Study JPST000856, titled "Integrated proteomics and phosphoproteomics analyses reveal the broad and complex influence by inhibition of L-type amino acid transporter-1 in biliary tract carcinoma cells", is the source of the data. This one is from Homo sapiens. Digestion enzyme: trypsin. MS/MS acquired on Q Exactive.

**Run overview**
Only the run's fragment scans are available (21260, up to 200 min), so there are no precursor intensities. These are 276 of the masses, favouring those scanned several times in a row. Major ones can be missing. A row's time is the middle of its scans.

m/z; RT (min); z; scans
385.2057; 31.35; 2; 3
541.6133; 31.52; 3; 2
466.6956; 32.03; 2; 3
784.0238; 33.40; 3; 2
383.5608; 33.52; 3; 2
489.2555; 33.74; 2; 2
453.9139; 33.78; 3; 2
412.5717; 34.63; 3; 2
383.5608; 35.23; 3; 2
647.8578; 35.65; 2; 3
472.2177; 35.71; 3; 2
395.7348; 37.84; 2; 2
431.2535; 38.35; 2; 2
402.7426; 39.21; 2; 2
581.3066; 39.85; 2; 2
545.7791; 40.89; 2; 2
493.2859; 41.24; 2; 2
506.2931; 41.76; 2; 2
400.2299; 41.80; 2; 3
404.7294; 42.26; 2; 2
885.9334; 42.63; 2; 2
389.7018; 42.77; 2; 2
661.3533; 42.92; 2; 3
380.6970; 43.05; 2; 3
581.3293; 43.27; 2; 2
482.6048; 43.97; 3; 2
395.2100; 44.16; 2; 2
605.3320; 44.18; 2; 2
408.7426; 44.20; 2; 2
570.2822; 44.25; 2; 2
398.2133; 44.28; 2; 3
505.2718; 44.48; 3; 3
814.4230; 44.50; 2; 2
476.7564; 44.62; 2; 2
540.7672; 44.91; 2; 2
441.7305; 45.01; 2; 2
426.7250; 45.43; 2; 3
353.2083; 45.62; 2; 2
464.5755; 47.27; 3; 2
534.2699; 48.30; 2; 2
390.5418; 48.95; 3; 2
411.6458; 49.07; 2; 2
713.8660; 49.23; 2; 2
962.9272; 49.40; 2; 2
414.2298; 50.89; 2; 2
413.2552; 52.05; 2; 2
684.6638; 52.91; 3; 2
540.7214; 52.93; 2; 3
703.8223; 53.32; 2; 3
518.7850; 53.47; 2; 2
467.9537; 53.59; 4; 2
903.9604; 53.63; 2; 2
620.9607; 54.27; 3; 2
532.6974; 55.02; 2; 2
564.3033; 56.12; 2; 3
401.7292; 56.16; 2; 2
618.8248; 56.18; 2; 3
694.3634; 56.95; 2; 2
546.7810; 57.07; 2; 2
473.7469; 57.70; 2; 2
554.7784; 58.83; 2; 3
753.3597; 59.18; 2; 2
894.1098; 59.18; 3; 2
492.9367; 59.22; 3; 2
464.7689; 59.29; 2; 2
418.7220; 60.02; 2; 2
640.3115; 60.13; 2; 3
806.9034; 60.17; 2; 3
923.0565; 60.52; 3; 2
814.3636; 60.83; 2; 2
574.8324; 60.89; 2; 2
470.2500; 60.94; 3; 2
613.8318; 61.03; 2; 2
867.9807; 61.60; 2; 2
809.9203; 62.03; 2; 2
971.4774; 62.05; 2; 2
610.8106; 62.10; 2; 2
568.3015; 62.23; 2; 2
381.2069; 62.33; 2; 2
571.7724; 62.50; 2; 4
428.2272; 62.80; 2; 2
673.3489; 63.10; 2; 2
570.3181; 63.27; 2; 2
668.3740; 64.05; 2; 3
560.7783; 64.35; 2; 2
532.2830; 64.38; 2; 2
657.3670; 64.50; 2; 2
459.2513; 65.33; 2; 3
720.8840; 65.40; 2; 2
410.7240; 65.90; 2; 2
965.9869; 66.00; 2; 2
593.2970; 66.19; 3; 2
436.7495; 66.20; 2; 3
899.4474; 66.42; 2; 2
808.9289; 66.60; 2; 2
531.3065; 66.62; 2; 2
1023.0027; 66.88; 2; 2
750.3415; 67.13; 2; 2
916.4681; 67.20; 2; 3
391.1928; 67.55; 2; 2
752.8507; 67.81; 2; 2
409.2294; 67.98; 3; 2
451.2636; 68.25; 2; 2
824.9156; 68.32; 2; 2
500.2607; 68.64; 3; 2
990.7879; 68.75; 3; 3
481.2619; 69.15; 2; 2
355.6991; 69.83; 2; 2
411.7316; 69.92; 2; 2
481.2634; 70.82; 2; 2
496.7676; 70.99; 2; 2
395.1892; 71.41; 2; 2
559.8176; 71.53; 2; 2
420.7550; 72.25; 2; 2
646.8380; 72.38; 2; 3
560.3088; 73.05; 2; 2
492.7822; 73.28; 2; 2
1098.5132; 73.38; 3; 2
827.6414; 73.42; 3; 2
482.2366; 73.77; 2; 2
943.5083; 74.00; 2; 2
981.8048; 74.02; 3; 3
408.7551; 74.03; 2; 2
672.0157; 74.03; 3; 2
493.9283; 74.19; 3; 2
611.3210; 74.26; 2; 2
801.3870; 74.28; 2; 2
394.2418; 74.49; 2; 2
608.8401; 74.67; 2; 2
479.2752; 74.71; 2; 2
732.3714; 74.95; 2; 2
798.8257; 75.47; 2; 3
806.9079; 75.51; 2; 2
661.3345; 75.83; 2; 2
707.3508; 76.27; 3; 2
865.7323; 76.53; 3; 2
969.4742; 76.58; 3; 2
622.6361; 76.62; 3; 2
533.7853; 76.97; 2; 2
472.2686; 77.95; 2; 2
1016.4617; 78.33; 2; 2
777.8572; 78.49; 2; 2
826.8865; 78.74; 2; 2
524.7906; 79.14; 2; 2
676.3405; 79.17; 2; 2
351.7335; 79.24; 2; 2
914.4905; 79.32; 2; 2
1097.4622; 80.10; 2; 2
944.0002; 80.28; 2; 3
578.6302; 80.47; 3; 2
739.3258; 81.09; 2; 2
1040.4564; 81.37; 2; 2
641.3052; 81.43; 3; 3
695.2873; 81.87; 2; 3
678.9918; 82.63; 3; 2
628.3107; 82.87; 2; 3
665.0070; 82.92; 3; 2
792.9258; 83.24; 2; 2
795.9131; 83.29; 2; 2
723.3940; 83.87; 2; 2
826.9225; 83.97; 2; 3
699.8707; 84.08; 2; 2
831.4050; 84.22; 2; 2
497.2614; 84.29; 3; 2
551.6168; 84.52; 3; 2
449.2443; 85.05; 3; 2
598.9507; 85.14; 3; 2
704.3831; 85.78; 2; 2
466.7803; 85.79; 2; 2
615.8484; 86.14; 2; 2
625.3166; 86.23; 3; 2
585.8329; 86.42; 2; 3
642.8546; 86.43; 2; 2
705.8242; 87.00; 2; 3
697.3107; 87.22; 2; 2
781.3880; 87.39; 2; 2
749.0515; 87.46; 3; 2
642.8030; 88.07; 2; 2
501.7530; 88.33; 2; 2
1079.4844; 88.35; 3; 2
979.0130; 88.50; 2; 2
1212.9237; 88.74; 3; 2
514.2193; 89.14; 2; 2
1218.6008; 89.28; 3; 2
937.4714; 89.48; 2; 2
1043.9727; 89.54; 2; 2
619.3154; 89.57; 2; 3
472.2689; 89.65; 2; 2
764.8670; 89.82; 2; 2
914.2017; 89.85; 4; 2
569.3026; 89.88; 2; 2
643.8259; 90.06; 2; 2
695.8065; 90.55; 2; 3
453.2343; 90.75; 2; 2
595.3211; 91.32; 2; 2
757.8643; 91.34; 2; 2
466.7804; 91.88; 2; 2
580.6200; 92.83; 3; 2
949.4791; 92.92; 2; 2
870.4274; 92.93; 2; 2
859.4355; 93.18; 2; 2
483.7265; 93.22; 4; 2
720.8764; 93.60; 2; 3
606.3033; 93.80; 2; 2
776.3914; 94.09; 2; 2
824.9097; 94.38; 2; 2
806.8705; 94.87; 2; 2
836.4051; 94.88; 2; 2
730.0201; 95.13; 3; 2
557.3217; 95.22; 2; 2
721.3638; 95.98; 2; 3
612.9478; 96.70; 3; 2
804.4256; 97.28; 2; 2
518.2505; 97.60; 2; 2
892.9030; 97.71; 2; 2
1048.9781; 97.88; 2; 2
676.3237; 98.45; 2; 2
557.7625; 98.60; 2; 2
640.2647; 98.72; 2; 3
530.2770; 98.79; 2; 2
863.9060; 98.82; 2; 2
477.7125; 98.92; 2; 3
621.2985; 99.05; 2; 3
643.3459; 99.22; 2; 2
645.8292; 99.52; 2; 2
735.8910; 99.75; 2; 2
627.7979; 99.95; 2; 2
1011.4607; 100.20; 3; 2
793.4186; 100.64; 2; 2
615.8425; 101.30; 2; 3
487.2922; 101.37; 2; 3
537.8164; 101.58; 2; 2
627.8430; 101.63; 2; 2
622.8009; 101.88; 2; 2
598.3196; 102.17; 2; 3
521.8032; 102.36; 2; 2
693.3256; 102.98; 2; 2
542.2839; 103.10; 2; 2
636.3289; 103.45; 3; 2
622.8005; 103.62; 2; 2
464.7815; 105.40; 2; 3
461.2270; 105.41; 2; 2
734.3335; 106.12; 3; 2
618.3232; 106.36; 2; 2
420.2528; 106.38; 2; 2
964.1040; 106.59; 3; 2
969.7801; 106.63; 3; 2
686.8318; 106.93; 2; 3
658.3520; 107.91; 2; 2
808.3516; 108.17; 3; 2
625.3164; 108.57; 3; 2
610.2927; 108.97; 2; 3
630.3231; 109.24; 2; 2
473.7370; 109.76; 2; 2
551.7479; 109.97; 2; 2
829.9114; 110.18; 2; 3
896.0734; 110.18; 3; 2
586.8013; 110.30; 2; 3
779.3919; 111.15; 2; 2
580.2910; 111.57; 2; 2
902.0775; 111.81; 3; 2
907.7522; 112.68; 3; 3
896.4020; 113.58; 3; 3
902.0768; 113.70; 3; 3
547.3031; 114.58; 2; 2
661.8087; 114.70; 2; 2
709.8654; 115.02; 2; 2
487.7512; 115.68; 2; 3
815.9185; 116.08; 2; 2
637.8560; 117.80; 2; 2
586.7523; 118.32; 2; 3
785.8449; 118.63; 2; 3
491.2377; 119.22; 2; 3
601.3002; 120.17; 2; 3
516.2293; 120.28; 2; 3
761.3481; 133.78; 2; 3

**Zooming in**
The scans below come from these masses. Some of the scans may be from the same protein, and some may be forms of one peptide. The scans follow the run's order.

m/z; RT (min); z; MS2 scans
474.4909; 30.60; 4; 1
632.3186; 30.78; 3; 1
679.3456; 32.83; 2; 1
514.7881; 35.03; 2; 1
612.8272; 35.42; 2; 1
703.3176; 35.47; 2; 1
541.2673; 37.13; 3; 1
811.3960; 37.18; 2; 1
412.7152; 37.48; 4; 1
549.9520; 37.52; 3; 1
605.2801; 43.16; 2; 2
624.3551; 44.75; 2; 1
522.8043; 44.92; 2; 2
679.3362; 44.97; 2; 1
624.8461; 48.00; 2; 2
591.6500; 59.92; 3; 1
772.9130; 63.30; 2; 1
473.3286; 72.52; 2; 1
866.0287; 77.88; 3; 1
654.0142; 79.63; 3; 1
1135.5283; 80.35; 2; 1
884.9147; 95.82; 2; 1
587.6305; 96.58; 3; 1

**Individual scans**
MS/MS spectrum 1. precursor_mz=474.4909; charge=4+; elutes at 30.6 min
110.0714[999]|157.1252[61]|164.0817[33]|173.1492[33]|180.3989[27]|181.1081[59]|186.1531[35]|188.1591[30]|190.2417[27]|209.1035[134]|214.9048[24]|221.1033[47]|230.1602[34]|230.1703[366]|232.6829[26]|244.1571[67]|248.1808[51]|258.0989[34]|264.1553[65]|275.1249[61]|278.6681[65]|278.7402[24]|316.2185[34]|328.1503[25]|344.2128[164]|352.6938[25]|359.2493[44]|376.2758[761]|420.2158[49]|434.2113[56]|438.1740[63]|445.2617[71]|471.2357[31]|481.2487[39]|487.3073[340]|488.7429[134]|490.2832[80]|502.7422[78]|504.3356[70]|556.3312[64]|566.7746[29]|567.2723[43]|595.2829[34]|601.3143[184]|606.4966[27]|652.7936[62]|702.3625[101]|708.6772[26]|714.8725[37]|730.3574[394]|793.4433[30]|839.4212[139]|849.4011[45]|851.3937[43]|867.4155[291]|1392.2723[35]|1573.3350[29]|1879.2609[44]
Identified fragments: 110.0714: imm H | 181.1081: int. HA-CO | 209.1035: int. HA | 230.1703: tag ion | 244.1571: y2-NH3 2+ | 275.1249: int. HH | 316.2185: a1 | 344.2128: b1 | 359.2493: y1-NH3 | 376.2758: y1 | 434.2113: b5 2+ | 445.2617: a2 | 487.3073: y2-NH3 | 502.7422: b6 2+ | 504.3356: y2 | 566.7746: b8 2+ | 595.2829: b9 2+ | 601.3143: b3 | 652.7936: b10 2+ | 702.3625: a4 | 730.3574: b4 | 839.4212: a5 | 849.4011: b5-H2O | 867.4155: b5
Best match: (tmt)-NEQEHHAGGDSQK(tmt)
Confidence in the match: 0.99
Source protein: N-acetylgalactosaminyltransferase 7 (GALNT7, Q86SF2)

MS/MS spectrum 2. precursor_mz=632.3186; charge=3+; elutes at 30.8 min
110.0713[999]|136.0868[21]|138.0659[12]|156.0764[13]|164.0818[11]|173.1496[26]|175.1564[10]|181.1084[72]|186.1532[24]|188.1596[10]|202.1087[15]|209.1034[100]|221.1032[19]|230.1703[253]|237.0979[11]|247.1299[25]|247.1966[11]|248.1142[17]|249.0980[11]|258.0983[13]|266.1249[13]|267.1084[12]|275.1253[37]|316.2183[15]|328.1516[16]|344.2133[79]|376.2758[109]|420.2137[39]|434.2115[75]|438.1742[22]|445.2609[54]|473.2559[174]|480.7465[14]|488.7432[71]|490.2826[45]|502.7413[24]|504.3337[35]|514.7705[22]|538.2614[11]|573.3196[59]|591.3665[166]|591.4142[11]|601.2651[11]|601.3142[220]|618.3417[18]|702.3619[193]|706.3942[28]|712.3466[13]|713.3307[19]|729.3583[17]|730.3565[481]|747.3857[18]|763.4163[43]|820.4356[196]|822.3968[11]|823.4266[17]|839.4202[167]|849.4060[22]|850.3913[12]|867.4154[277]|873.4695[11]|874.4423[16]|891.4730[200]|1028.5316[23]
The same neutral mass as scan 1, at another charge and at about the same time. Shared peaks include scan 1's b1, b3, b4, b5, b5 2+, b6 2+, y1 and y2.
Identified fragments: 110.0713: imm H | 181.1084: int. HA-CO | 209.1034: int. HA | 230.1703: tag ion | 247.1299: int. HH-CO | 249.0980: int. EH-H2O | 266.1249: int. HAG | 267.1084: int. EH | 275.1253: int. HH | 316.2183: a1 | 344.2133: b1 | 376.2758: y1 | 434.2115: b5 2+ | 445.2609: a2 | 473.2559: b2 | 502.7413: b6 2+ | 504.3337: y2 | 514.7705: y8 2+ | 538.2614: b7 2+ | 573.3196: a3 | 591.3665: y3 | 601.3142: b3 | 702.3619: a4 | 706.3942: y4 | 712.3466: b4-H2O | 713.3307: b4-NH3 | 730.3565: b4 | 763.4163: y5 | 820.4356: y6 | 839.4202: a5 | 849.4060: b5-H2O | 850.3913: b5-NH3 | 867.4154: b5 | 873.4695: y7-H2O | 874.4423: y7-NH3 | 891.4730: y7 | 1028.5316: y8
Best match: (tmt)-NEQEHHAGGDSQK(tmt)
Confidence in the match: 0.99
Source protein: N-acetylgalactosaminyltransferase 7 (GALNT7, Q86SF2)

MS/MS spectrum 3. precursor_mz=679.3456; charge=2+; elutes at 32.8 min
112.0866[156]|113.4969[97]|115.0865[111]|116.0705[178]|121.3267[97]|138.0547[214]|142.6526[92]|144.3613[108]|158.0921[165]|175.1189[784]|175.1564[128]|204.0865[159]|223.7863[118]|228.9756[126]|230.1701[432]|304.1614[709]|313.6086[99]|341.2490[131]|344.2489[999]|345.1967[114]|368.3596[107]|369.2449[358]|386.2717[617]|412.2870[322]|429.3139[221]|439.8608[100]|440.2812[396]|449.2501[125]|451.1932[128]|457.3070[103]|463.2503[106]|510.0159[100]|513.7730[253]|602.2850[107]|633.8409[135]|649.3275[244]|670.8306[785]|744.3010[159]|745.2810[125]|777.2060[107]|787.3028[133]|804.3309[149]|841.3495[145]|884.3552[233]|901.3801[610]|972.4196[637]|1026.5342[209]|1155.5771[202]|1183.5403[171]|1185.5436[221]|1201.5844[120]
Identified fragments: 112.0866: imm R-NH3 | 158.0921: y1-NH3 | 175.1189: y1 | 230.1701: tag ion | 304.1614: y2 | 386.2717: b1 | 429.3139: a2 | 440.2812: b2-NH3 | 451.1932: y8 2+ | 457.3070: b2 | 463.2503: b7 2+ | 670.8306: parent-NH3 2+ | 787.3028: y7-NH3 | 804.3309: y7 | 884.3552: y8-NH3 | 901.3801: y8 | 972.4196: y9
Best match: (tmt)-RAPPGGC(cam)EER
Confidence in the match: 0.99
Source protein: Exosome complex component MTR3 (EXOSC6, Q5RKV6)

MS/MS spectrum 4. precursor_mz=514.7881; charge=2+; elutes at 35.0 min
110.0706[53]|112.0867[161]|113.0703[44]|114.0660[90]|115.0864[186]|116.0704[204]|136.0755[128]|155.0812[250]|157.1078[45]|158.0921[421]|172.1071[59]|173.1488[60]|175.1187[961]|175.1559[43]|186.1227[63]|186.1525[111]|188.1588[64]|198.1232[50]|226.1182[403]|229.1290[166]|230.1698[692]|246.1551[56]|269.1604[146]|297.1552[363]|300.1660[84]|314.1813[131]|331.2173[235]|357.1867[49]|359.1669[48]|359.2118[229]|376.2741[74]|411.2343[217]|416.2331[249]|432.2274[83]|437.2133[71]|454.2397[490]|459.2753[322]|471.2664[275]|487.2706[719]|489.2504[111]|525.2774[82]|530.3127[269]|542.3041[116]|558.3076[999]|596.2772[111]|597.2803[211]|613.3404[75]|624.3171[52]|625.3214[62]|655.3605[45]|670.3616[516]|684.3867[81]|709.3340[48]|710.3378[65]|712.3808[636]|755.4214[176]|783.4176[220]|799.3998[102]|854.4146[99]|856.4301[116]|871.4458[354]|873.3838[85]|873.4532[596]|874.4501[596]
Identified fragments: 112.0867: imm R-NH3 | 155.0812: int. PG | 157.1078: y1-H2O | 158.0921: y1-NH3 | 175.1187: y1 | 226.1182: int. APG | 229.1290: y2-NH3 | 230.1698: tag ion | 246.1551: y2 | 297.1552: int. GAAP | 300.1660: y3-NH3 | 331.2173: a1 | 357.1867: y4-NH3 | 359.2118: b1 | 416.2331: b2 | 454.2397: y5-NH3 | 459.2753: a3 | 471.2664: y5 | 487.2706: b3 | 525.2774: y6-NH3 | 530.3127: a4 | 542.3041: y6 | 558.3076: b4 | 613.3404: y7 | 655.3605: b5 | 670.3616: y8 | 684.3867: a6 | 712.3808: b6 | 755.4214: a7 | 783.4176: b7
Best match: (tmt)-EGAAPGAAR
Confidence in the match: 0.99
Source protein: SHC-transforming protein 1 (SHC1, P29353)

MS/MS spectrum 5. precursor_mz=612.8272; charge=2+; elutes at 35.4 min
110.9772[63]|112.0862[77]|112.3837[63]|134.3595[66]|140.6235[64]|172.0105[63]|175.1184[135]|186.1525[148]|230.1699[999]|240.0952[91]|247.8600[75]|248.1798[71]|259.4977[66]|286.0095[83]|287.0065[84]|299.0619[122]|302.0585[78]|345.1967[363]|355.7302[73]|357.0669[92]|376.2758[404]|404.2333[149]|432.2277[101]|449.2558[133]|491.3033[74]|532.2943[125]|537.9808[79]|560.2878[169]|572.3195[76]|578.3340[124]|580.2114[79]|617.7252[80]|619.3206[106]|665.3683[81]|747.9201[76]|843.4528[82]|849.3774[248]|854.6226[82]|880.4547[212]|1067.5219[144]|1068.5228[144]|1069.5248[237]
Identified fragments: 230.1699: tag ion | 345.1967: b1 | 376.2758: y1 | 404.2333: a2 | 432.2277: b2 | 491.3033: y2 | 532.2943: a3 | 560.2878: b3 | 578.3340: y3 | 665.3683: y4 | 849.3774: b6 | 880.4547: y6
Best match: (tmt)-DSQSSDK(tmt)
Confidence in the match: 0.99
Source protein: Vacuolar protein sorting-associated protein 11 homolog (VPS11, Q9H270)

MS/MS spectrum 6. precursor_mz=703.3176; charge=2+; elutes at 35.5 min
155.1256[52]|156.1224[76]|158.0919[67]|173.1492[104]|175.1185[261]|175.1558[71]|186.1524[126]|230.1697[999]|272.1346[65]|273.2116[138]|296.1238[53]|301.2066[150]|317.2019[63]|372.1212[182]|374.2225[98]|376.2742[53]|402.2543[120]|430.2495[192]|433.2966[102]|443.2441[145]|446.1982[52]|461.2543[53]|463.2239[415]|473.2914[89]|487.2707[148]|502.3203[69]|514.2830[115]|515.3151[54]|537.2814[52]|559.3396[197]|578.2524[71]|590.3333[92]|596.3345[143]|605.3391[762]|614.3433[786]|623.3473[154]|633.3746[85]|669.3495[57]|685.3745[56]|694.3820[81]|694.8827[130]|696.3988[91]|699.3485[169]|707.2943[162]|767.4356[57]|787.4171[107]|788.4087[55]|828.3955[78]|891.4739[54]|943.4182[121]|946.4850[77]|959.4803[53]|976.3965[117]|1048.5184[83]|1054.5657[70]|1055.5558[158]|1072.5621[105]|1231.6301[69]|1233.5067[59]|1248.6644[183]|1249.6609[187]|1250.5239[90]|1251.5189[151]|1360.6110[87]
Identified fragments: 158.0919: y1-NH3 | 175.1185: y1 | 230.1697: tag ion | 272.1346: y2-NH3 | 273.2116: a1 | 301.2066: b1 | 402.2543: a2 | 430.2495: b2 | 446.1982: y4-NH3 | 463.2239: y4 | 487.2707: b3 | 578.2524: y5 | 699.3485: b5 | 707.2943: y6 | 828.3955: b6 | 943.4182: b7 | 976.3965: y9
Best match: (tmt)-AEGPDEDSSNR
Confidence in the match: 0.90
Source protein: Protein disulfide-isomerase A4 (PDIA4, P13667)

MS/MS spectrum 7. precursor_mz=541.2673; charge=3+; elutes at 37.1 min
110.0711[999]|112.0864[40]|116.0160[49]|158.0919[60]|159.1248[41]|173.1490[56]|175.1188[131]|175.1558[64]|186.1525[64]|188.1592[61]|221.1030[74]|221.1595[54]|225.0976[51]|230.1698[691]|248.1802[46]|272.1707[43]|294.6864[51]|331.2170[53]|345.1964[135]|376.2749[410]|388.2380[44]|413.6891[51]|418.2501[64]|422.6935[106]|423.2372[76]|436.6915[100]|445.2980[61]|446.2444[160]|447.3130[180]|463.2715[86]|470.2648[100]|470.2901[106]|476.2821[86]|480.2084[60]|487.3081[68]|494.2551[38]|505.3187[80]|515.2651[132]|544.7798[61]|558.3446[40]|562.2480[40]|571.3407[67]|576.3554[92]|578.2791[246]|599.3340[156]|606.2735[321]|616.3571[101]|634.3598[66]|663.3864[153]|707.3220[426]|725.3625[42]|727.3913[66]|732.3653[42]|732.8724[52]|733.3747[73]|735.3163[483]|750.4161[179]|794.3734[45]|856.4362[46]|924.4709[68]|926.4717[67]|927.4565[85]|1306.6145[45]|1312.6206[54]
Identified fragments: 110.0711: imm H | 225.0976: int. HS | 230.1698: tag ion | 345.1964: b1 | 376.2749: y1 | 418.2501: a2 | 436.6915: b5 2+ | 446.2444: b2 | 447.3130: y2 | 480.2084: b6 2+ | 558.3446: y3-H2O | 576.3554: y3 | 578.2791: a3 | 606.2735: b3 | 663.3864: y4 | 707.3220: a4 | 735.3163: b4 | 750.4161: y5
Best match: (tmt)-DTC(cam)EHSSEAK(tmt)
Confidence in the match: 0.99
Source protein: Single-stranded DNA-binding protein 3 (SSBP3, Q9BWW4)

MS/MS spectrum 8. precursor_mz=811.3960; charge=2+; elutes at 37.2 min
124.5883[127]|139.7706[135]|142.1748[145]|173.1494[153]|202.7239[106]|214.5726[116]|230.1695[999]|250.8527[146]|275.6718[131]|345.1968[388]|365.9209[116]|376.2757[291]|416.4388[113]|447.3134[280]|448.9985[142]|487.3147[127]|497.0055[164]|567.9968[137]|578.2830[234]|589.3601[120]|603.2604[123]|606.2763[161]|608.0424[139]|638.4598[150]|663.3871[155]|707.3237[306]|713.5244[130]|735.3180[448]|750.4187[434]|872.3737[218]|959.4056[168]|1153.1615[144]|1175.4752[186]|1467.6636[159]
Same neutral mass as scan 7, at another charge and at about the same time. The peaks in common include scan 7's b1, b3, b4, y1, y2, y4 and y5.
Identified fragments: 230.1695: tag ion | 345.1968: b1 | 376.2757: y1 | 447.3134: y2 | 578.2830: a3 | 606.2763: b3 | 663.3871: y4 | 707.3237: a4 | 735.3180: b4 | 750.4187: y5 | 872.3737: b5 | 959.4056: b6 | 1175.4752: b8
Best match: (tmt)-DTC(cam)EHSSEAK(tmt)
Confidence in the match: 0.99
Source protein: Single-stranded DNA-binding protein 3 (SSBP3, Q9BWW4)

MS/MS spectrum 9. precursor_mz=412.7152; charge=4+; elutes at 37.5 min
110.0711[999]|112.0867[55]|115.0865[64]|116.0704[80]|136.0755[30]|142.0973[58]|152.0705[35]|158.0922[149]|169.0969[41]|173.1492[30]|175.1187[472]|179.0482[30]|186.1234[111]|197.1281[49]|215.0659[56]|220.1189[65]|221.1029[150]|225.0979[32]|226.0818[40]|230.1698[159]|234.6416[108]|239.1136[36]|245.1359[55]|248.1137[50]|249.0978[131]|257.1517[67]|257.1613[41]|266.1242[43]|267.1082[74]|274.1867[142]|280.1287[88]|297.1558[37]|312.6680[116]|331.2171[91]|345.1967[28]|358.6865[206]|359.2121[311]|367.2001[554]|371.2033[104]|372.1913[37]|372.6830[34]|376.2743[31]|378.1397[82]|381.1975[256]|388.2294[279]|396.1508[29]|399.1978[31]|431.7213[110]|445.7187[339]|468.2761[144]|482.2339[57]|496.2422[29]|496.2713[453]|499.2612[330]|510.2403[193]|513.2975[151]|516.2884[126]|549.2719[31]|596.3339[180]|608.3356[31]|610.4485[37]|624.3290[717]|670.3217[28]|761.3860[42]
Identified fragments: 110.0711: imm H | 112.0867: imm R-NH3 | 158.0922: y1-NH3 | 175.1187: y1 | 230.1698: tag ion | 239.1136: int. HE-CO | 249.0978: int. HE-H2O | 257.1613: y2-NH3 | 266.1242: int. HQ | 267.1082: int. HE | 274.1867: y2 | 312.6680: b3 2+ | 331.2171: a1 | 359.2121: b1 | 371.2033: y3-NH3 | 372.1913: b4-H2O 2+ | 372.6830: b4-NH3 2+ | 378.1397: int. HEE-H2O | 381.1975: b4 2+ | 388.2294: y3 | 396.1508: int. HEE | 445.7187: b5 2+ | 468.2761: a2 | 496.2713: b2 | 499.2612: y4-NH3 | 510.2403: b6 2+ | 516.2884: y4 | 596.3339: a3 | 624.3290: b3 | 761.3860: b4
Best match: (tmt)-EHQHEEIQNVR
Confidence in the match: 0.99
Source protein: Atlastin-3 (ATL3, Q6DD88)

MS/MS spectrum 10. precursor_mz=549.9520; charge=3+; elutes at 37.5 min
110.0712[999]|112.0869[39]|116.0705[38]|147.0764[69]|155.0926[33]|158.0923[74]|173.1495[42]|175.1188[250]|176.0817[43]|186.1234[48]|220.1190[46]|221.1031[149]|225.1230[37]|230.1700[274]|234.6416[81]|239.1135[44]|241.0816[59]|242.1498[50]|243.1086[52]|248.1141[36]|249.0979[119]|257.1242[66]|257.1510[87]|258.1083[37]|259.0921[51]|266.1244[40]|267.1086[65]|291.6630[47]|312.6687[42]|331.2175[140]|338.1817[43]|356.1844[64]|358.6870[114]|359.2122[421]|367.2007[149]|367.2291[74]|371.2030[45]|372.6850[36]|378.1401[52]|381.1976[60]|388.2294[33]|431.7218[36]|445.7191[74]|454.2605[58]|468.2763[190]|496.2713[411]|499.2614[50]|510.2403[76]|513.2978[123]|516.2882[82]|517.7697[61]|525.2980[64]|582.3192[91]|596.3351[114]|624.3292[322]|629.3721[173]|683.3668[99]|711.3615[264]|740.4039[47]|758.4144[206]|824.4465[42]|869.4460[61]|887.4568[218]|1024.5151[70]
Same neutral mass as scan 9, in a different charge state and at about the same time. Shared peaks include scan 9's b3, b3 2+, b4 2+, b5 2+, b6 2+, y1, y3 and y4.
Identified fragments: 110.0712: imm H | 112.0869: imm R-NH3 | 158.0923: y1-NH3 | 175.1188: y1 | 230.1700: tag ion | 239.1135: int. HE-CO | 241.0816: int. EE-H2O | 242.1498: int. IQ | 243.1086: int. QN | 249.0979: int. HE-H2O | 259.0921: int. EE | 266.1244: int. HQ | 267.1086: int. HE | 312.6687: b3 2+ | 331.2175: a1 | 359.2122: b1 | 371.2030: y3-NH3 | 372.6850: b4-NH3 2+ | 381.1976: b4 2+ | 388.2294: y3 | 445.7191: b5 2+ | 468.2763: a2 | 496.2713: b2 | 499.2614: y4-NH3 | 510.2403: b6 2+ | 516.2882: y4 | 596.3351: a3 | 624.3292: b3 | 629.3721: y5 | 740.4039: y6-H2O | 758.4144: y6 | 869.4460: y7-H2O | 887.4568: y7 | 1024.5151: y8
Best match: (tmt)-EHQHEEIQNVR
Confidence in the match: 0.99
Source protein: Atlastin-3 (ATL3, Q6DD88)

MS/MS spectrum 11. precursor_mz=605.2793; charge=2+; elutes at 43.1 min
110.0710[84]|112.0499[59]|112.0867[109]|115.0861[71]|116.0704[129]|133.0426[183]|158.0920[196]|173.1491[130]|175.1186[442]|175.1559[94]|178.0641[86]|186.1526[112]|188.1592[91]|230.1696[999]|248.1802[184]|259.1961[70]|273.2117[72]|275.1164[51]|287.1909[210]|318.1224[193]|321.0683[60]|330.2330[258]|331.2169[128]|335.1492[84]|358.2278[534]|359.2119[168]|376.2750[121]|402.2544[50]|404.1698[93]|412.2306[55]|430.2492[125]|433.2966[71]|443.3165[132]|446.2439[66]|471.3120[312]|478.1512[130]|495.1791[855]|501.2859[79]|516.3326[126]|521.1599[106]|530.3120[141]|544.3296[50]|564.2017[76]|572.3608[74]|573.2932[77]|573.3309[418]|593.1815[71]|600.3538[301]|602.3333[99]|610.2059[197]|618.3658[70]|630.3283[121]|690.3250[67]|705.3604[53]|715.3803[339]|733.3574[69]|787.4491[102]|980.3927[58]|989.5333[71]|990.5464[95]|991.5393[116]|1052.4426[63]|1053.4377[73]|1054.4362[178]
Identified fragments: 112.0867: imm R-NH3 | 133.0426: imm C(cam) | 158.0920: y1-NH3 | 175.1186: y1 | 230.1696: tag ion | 259.1961: a1 | 287.1909: b1 | 318.1224: y2-NH3 | 321.0683: int. C(cam)C(cam) | 330.2330: a2 | 335.1492: y2 | 358.2278: b2 | 443.3165: a3 | 471.3120: b3 | 478.1512: y3-NH3 | 495.1791: y3 | 572.3608: a4 | 593.1815: y4-NH3 | 600.3538: b4 | 610.2059: y4 | 715.3803: b5
Best match: (tmt)-GAIEN(deam)C(cam)C(cam)R
Confidence in the match: 0.99
Source protein: Insulin-like growth factor 2 mRNA-binding protein 1 (IGF2BP1, Q9NZI8)

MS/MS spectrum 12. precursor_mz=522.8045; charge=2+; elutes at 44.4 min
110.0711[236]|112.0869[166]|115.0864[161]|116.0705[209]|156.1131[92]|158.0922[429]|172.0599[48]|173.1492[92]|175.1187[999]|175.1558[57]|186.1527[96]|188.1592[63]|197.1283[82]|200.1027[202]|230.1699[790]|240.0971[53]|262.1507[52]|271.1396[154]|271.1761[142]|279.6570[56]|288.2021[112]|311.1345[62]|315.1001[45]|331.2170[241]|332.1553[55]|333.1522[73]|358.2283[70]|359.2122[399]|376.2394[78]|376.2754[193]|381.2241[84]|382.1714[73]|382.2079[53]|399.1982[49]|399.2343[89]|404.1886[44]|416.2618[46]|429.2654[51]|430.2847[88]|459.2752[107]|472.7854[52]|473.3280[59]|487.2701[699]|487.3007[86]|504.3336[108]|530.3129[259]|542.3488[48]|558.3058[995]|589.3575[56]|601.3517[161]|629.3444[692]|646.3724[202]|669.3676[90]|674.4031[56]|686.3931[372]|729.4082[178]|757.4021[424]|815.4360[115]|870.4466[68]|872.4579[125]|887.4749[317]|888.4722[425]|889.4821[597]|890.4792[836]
Identified fragments: 112.0869: imm R-NH3 | 158.0922: y1-NH3 | 175.1187: y1 | 200.1027: int. QA | 230.1699: tag ion | 271.1396: int. QAA | 271.1761: y2-NH3 | 288.2021: y2 | 331.2170: a1 | 359.2122: b1 | 399.1982: int. QAAQ | 399.2343: y3-NH3 | 416.2618: y3 | 459.2752: a2 | 487.2701: b2 | 487.3007: y4 | 530.3129: a3 | 558.3058: b3 | 601.3517: a4 | 629.3444: b4 | 669.3676: y6-NH3 | 686.3931: y6 | 729.4082: a5 | 757.4021: b5
Best match: (tmt)-EQAAQLR
Confidence in the match: 0.45
Lower-ranked matches: (tmt)-EQAAQIR (confidence 0.45)
I/L variants: identical fragment masses.
Source protein: Replication factor C subunit 3 (RFC3, P40938) (or a close relative)

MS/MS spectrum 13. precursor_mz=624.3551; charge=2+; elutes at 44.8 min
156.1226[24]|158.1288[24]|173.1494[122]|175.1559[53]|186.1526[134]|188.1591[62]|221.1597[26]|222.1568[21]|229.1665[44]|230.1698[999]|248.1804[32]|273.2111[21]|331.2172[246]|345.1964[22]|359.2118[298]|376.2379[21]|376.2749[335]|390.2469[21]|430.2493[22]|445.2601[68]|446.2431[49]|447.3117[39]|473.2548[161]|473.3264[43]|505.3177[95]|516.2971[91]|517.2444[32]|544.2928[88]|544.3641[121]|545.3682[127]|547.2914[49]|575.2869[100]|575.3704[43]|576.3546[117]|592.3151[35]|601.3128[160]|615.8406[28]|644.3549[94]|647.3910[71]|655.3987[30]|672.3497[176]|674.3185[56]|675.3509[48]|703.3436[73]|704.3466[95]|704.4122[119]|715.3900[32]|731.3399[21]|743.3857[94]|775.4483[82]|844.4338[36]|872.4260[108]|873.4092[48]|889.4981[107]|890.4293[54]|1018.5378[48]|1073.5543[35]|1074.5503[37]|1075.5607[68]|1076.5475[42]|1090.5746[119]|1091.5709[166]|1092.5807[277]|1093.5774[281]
Identified fragments: 230.1698: tag ion | 331.2172: a1 | 359.2118: b1 | 376.2749: y1 | 445.2601: a2 | 473.2548: b2 | 505.3177: y2 | 516.2971: a3 | 544.2928: b3 | 576.3546: y3 | 601.3128: b4 | 615.8406: parent-NH3 2+ | 644.3549: a5 | 647.3910: y4 | 672.3497: b5 | 704.4122: y5 | 715.3900: a6 | 743.3857: b6 | 775.4483: y6 | 844.4338: a7 | 872.4260: b7 | 889.4981: y7
Best match: (tmt)-ENAGAAEK(tmt)
Confidence in the match: 0.99
Source protein: Insulin-like growth factor 2 mRNA-binding protein 1 (IGF2BP1, Q9NZI8) (or a close relative)
Likely co-fragmented peptide: (tmt)-EAEDGAAK(tmt)/2 at m/z 624.84, with 430.2493: b2 | 447.3117: y2 | 575.3704: y4 | 674.3185: b4 | 731.3399: b5 | 873.4092: b7

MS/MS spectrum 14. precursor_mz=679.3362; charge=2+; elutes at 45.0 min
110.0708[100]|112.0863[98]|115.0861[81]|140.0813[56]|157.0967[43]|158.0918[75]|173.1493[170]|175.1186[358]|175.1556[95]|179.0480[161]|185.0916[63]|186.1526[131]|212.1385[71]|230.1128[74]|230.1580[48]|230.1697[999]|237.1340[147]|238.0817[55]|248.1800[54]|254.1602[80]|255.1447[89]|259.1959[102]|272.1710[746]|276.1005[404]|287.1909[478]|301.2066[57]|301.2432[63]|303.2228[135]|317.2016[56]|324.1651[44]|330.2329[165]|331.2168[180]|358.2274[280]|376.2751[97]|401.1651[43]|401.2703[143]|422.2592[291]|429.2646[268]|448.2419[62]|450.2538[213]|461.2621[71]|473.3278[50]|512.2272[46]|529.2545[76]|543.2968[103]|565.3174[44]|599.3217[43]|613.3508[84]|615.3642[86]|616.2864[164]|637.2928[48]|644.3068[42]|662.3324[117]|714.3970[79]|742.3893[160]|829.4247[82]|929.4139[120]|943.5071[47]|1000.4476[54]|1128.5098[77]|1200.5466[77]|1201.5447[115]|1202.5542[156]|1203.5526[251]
Identified fragments: 112.0863: imm R-NH3 | 179.0480: y1 | 230.1697: tag ion | 259.1959: a1 | 276.1005: y2 | 287.1909: b1 | 330.2329: a2 | 358.2274: b2 | 401.1651: int. PSES | 401.2703: a3 | 429.2646: b3 | 512.2272: y4-NH3 | 529.2545: y4 | 613.3508: b5 | 616.2864: y5 | 714.3970: a6 | 742.3893: b6 | 829.4247: b7 | 929.4139: y8 | 1000.4476: y9
Best match: (tmt)-GAAPSESPRPC(cam)
Confidence in the match: 0.90
Source protein: Bcl-2-like protein 12 (BCL2L12, Q9HB09)

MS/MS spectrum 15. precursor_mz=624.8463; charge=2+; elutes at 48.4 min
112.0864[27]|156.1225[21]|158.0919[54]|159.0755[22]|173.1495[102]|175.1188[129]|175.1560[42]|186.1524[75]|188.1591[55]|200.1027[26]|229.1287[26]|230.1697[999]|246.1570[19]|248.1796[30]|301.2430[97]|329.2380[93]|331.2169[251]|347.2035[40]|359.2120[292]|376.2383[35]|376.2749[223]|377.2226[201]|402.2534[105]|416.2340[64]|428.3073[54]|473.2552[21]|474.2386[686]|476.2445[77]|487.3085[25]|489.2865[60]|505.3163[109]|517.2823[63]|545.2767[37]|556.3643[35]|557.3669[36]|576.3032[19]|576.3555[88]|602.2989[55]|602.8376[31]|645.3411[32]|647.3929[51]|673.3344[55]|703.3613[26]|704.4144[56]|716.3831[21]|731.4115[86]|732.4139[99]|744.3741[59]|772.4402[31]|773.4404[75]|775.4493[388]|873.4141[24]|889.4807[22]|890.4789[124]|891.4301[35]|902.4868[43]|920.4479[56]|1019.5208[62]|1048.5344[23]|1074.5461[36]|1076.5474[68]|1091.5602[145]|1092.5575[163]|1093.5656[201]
Relative to scan 13, the neutral mass is about 0.98 Da heavier. Shared peaks include scan 13's b1, y1, y2, y3, y4, y5 and y6. Moved by the same mass: that scan's b2 to 474.2386, b3 to 545.2767, b4 to 602.2989, b5 to 673.3344, b6 to 744.3741.
Identified fragments: 200.1027: int. AGA | 230.1697: tag ion | 331.2169: a1 | 359.2120: b1 | 376.2749: y1 | 474.2386: b2 | 487.3085: y2-H2O | 505.3163: y2 | 517.2823: a3 | 545.2767: b3 | 576.3555: y3 | 602.2989: b4 | 645.3411: a5 | 647.3929: y4 | 673.3344: b5 | 704.4144: y5 | 744.3741: b6 | 775.4493: y6 | 873.4141: b7 | 890.4789: y7
Best match: (tmt)-EN(deam)AGAAEK(tmt)
Confidence in the match: 0.99
Source protein: Insulin-like growth factor 2 mRNA-binding protein 1 (IGF2BP1, Q9NZI8) (or a close relative)

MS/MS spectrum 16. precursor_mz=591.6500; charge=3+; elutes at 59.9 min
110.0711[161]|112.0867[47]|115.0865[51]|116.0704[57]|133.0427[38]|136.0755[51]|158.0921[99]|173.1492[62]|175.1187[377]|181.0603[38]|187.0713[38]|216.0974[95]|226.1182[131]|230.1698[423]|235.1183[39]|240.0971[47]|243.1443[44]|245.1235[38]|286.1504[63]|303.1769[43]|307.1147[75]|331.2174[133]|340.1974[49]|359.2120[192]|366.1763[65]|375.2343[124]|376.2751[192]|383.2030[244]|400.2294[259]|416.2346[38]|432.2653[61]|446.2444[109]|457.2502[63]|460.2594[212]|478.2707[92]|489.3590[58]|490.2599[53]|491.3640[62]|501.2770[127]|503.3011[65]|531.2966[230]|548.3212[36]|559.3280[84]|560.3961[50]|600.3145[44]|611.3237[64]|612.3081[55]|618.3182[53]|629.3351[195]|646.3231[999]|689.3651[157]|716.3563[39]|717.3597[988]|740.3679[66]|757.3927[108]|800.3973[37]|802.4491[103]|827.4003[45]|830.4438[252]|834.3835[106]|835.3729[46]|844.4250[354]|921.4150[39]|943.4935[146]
Identified fragments: 112.0867: imm R-NH3 | 158.0921: y1-NH3 | 175.1187: y1 | 187.0713: int. AN(deam) | 216.0974: int. SQ | 226.1182: int. PQ | 230.1698: tag ion | 286.1504: y2-NH3 | 303.1769: y2 | 331.2174: a1 | 359.2120: b1 | 383.2030: y3-NH3 | 400.2294: y3 | 432.2653: a2 | 460.2594: b2 | 501.2770: y4 | 503.3011: a3 | 531.2966: b3 | 611.3237: y5-H2O | 612.3081: y5-NH3 | 629.3351: y5 | 646.3231: b4 | 689.3651: a5 | 717.3597: b5 | 740.3679: y6-NH3 | 757.3927: y6 | 802.4491: a6 | 827.4003: y7-NH3 | 830.4438: b6 | 844.4250: y7 | 943.4935: y8
Best match: (tmt)-ETAN(deam)AIVSQQTPQR
Confidence in the match: 0.99
Source protein: Replication factor C subunit 3 (RFC3, P40938)

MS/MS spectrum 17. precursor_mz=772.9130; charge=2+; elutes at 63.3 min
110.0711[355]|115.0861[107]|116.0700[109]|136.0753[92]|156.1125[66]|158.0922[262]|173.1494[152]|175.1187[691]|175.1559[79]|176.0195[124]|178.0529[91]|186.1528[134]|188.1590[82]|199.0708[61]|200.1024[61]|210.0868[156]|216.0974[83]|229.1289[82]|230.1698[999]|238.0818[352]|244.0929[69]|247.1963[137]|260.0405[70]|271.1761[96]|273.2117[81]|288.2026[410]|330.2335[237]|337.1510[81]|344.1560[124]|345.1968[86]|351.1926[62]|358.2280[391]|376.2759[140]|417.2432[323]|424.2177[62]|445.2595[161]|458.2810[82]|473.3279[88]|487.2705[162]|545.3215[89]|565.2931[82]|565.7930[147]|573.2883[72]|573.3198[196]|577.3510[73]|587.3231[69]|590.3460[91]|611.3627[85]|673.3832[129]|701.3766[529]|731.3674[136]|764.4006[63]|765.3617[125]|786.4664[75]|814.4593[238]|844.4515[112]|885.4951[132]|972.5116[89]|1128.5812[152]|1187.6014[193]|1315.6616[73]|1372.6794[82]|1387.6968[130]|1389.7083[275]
Identified fragments: 158.0922: y1-NH3 | 175.1187: y1 | 200.1024: int. AQ | 216.0974: int. SQ | 230.1698: tag ion | 244.0929: int. QD | 271.1761: y2-NH3 | 288.2026: y2 | 330.2335: a1 | 344.1560: int. SQQ | 358.2280: b1 | 417.2432: y3 | 445.2595: b2 | 545.3215: a3 | 573.3198: b3 | 673.3832: a4 | 701.3766: b4 | 731.3674: y6 | 764.4006: parent-NH3 2+ | 786.4664: a5 | 814.4593: b5 | 844.4515: y7 | 885.4951: b6 | 972.5116: y8 | 1128.5812: b8 | 1187.6014: y10
Best match: (tmt)-QSQQIAQDELR
Confidence in the match: 0.99
Source protein: Vacuolar protein sorting-associated protein 11 homolog (VPS11, Q9H270)

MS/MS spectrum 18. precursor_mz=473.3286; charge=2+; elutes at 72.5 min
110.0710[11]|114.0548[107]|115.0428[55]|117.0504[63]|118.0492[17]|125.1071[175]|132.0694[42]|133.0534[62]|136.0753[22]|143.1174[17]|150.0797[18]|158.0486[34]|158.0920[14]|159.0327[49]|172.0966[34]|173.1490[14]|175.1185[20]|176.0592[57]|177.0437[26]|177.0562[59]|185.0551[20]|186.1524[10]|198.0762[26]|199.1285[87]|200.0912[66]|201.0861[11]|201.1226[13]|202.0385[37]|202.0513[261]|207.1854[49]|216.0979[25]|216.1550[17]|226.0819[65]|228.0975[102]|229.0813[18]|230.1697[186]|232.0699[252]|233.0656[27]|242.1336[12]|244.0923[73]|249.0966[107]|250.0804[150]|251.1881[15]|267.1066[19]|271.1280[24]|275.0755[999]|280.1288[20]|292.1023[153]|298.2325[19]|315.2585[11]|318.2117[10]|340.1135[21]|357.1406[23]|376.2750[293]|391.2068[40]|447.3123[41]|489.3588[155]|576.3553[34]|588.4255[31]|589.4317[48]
Identified fragments: no assignments
Best match: no peptide assigned

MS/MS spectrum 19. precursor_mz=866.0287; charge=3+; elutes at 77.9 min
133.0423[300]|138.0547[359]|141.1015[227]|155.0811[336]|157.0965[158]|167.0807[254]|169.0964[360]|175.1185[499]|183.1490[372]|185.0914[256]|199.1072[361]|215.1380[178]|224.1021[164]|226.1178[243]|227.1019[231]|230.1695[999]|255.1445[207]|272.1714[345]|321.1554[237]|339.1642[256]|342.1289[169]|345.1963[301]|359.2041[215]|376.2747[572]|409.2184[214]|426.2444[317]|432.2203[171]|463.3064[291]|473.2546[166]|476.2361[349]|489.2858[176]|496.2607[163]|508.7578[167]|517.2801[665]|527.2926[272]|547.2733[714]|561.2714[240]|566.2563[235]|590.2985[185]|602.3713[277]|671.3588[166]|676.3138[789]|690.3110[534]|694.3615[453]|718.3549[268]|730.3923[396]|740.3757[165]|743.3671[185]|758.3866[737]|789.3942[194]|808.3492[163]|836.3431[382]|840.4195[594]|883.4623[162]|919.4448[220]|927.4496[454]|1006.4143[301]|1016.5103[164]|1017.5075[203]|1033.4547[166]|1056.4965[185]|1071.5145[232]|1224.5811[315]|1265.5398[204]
Identified fragments: 133.0423: imm C(cam) | 175.1185: y1 | 230.1695: tag ion | 255.1445: y2-NH3 | 272.1714: y2 | 342.1289: int. PED | 345.1963: b1 | 359.2041: y3 | 476.2361: b2 | 496.2607: y4 | 547.2733: b3 | 676.3138: b4 | 694.3615: y6 | 808.3492: a5 | 836.3431: b5 | 1006.4143: b7-H2O
Best match: (tmt)-DMAEC(cam)STPLPEDC(cam)S(ph)PTHSPR
Confidence in the match: 0.75
Lower-ranked matches: (tmt)-DMAEC(cam)ST(ph)PLPEDC(cam)SPTHSPR (confidence 0.20)
The doubt is over which residue is modified.
Source protein: A-kinase anchor protein 13 (AKAP13, Q12802)

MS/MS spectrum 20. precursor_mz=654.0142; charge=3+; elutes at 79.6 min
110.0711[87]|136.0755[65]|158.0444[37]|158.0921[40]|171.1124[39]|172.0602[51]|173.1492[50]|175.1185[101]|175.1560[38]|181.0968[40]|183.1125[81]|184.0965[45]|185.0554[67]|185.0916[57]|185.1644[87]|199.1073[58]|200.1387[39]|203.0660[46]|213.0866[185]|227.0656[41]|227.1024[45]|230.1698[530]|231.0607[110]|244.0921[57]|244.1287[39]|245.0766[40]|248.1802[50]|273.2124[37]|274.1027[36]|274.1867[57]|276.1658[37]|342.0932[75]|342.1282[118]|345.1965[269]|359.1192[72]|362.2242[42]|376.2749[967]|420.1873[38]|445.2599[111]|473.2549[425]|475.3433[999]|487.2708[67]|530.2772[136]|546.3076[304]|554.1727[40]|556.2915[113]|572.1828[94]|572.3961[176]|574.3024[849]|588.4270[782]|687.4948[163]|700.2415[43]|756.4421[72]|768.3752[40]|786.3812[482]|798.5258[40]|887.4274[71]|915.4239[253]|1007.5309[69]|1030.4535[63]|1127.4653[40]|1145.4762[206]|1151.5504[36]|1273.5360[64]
Identified fragments: 171.1124: int. TP-CO | 181.0968: int. TP-H2O | 185.0916: int. PD-CO | 199.1073: int. TP | 203.0660: int. N(deam)D-CO | 213.0866: int. PD | 227.0656: int. DE-H2O | 230.1698: tag ion | 231.0607: int. N(deam)D | 244.0921: int. DQ | 245.0766: int. DE | 342.1282: int. PDE | 345.1965: b1 | 359.1192: int. N(deam)DQ | 376.2749: y1 | 445.2599: a2 | 473.2549: b2 | 475.3433: y2 | 546.3076: a3 | 556.2915: b3-H2O | 572.1828: int. PDEN(deam)D | 574.3024: b3 | 588.4270: y3 | 687.4948: y4 | 700.2415: int. PDEN(deam)DQ | 768.3752: b5-H2O | 786.3812: b5 | 798.5258: y5-NH3 | 887.4274: a6 | 915.4239: b6 | 1030.4535: b7 | 1127.4653: b8-H2O | 1145.4762: b8 | 1273.5360: b9
Best match: (tmt)-DQTPDEN(deam)DQVIVK(tmt)
Confidence in the match: 0.99
Source protein: Insulin-like growth factor 2 mRNA-binding protein 1 (IGF2BP1, Q9NZI8)

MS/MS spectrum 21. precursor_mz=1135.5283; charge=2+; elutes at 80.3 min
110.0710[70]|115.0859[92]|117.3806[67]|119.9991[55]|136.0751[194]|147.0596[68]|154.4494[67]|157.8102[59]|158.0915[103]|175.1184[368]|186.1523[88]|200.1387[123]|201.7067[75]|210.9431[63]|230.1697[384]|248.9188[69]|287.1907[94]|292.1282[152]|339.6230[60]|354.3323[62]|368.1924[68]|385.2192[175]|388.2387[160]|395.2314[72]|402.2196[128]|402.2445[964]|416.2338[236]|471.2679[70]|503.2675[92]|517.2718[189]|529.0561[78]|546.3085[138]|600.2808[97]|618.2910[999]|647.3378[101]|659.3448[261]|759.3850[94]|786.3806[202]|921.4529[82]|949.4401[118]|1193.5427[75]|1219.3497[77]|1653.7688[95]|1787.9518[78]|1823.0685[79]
Identified fragments: 136.0751: imm Y | 158.0915: y1-NH3 | 175.1184: y1 | 230.1697: tag ion | 287.1907: b1 | 292.1282: int. YQ | 385.2192: y3-NH3 | 388.2387: a2 | 402.2445: y3 | 416.2338: b2 | 503.2675: b3 | 517.2718: y4 | 600.2808: b4-H2O | 618.2910: b4 | 659.3448: y6 | 786.3806: b6 | 921.4529: a7 | 949.4401: b7 | 1193.5427: y10
Best match: (tmt)-GESDPAYQQYQDAAN(deam)NLR
Confidence in the match: 0.99
Source protein: Protein disulfide-isomerase A4 (PDIA4, P13667)

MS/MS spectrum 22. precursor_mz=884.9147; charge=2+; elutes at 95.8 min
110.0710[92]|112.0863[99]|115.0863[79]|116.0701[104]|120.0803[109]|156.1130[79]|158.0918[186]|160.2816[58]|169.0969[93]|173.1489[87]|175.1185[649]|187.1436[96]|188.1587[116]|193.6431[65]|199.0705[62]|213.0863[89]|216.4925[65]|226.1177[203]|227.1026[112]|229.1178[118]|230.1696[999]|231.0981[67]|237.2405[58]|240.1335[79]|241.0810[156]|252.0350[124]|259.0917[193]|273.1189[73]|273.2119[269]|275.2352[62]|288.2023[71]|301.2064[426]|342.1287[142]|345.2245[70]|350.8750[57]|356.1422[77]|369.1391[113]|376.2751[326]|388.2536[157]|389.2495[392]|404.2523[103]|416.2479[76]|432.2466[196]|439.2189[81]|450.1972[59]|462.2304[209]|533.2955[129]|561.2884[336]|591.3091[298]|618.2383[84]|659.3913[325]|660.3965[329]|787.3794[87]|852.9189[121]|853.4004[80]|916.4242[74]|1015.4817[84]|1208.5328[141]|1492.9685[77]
Identified fragments: 112.0863: imm R-NH3 | 120.0803: imm F | 158.0918: y1-NH3 | 175.1185: y1 | 230.1696: tag ion | 273.2119: a1 | 288.2023: y2 | 301.2064: b1 | 356.1422: int. EPE | 389.2495: y3 | 404.2523: a2 | 432.2466: b2 | 533.2955: a3 | 561.2884: b3 | 591.3091: y5 | 618.2383: int. PEEFD | 787.3794: b5 | 853.4004: y7 | 916.4242: b6 | 1208.5328: y10
Best match: (tmt)-AMEPEEFDSDTLR
Confidence in the match: 0.99
Source protein: Protein disulfide-isomerase A4 (PDIA4, P13667)

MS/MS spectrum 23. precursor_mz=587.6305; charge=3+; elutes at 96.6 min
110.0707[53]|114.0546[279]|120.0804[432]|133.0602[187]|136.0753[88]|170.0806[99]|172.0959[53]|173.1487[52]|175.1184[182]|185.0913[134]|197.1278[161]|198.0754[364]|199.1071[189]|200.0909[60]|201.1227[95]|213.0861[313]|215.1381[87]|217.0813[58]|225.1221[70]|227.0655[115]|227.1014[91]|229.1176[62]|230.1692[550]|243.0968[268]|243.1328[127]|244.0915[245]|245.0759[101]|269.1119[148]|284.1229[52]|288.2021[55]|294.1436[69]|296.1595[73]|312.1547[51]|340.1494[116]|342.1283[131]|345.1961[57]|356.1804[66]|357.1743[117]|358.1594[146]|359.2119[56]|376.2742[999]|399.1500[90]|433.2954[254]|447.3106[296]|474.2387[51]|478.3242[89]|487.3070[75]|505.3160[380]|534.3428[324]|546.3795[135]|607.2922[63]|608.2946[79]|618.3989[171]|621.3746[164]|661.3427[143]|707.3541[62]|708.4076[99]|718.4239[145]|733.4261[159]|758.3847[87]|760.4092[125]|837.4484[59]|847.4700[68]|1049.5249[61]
Identified fragments: 114.0546: b1 | 230.1692: tag ion | 243.0968: b2 | 340.1494: int. ELD-H2O | 342.1283: int. PDE | 356.1804: b3 | 357.1743: int. LDQ | 358.1594: int. ELD | 376.2742: y1 | 447.3106: y2 | 534.3428: y3 | 621.3746: y4 | 708.4076: y5 | 837.4484: y6 | 1049.5249: y8
Best match: (ac)-AELDQLPDESSSAK(tmt)
Confidence in the match: 0.99
Source protein: Protein lin-9 homolog (LIN9, Q5TKA1)

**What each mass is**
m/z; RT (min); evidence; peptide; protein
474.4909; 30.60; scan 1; (tmt)-NEQEHHAGGDSQK(tmt); GALNT7
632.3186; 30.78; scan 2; (tmt)-NEQEHHAGGDSQK(tmt); GALNT7
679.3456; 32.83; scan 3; (tmt)-RAPPGGC(cam)EER; EXOSC6
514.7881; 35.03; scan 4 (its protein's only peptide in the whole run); (tmt)-EGAAPGAAR; SHC1 (rests on one peptide)
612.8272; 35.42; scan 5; (tmt)-DSQSSDK(tmt); VPS11
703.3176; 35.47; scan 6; (tmt)-AEGPDEDSSNR; PDIA4
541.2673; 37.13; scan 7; (tmt)-DTC(cam)EHSSEAK(tmt); SSBP3
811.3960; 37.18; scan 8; (tmt)-DTC(cam)EHSSEAK(tmt); SSBP3
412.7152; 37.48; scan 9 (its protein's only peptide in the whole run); (tmt)-EHQHEEIQNVR; ATL3 (rests on one peptide)
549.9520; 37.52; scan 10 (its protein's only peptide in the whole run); (tmt)-EHQHEEIQNVR; ATL3 (rests on one peptide)
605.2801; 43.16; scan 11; (tmt)-GAIEN(deam)C(cam)C(cam)R; IGF2BP1
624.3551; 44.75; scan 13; (tmt)-ENAGAAEK(tmt); IGF2BP1 (or a close relative)
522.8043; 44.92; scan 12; (tmt)-EQAAQLR (I or L uncertain); RFC3 (or a close relative)
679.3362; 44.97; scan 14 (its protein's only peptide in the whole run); (tmt)-GAAPSESPRPC(cam); BCL2L12 (rests on one peptide)
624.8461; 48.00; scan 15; (tmt)-EN(deam)AGAAEK(tmt); IGF2BP1 (or a close relative)
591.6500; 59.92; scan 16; (tmt)-ETAN(deam)AIVSQQTPQR; RFC3
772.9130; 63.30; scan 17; (tmt)-QSQQIAQDELR; VPS11
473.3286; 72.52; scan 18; no label; -
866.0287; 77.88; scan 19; (tmt)-DMAEC(cam)STPLPEDC(cam)S(ph)PTHSPR (site uncertain); AKAP13
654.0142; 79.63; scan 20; (tmt)-DQTPDEN(deam)DQVIVK(tmt); IGF2BP1
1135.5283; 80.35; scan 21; (tmt)-GESDPAYQQYQDAAN(deam)NLR; PDIA4
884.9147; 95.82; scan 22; (tmt)-AMEPEEFDSDTLR; PDIA4
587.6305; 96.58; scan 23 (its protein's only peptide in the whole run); (ac)-AELDQLPDESSSAK(tmt); LIN9 (rests on one peptide)

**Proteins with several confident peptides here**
- Scans 5 and 17: 2 peptides of Vacuolar protein sorting-associated protein 11 homolog (VPS11, Q9H270). These scans cover residues 302-308 and 782-792 of its 941 residues.
- Scans 6, 21 and 22: 3 peptides of Protein disulfide-isomerase A4 (PDIA4, P13667). These scans cover residues 24-34, 314-331 and 487-499 of its 645 residues.
- Scans 11, 13, 15 and 20: 3 peptides of Insulin-like growth factor 2 mRNA-binding protein 1 (IGF2BP1, Q9NZI8). These scans cover residues 235-242, 331-338 and 526-538 of its 577 residues. 1 of the peptides could also come from a close relative.
- Scans 12 and 16: 2 peptides of Replication factor C subunit 3 (RFC3, P40938). These scans cover residues 21-27 and 257-270 of its 356 residues. 1 of the peptides could also come from a close relative.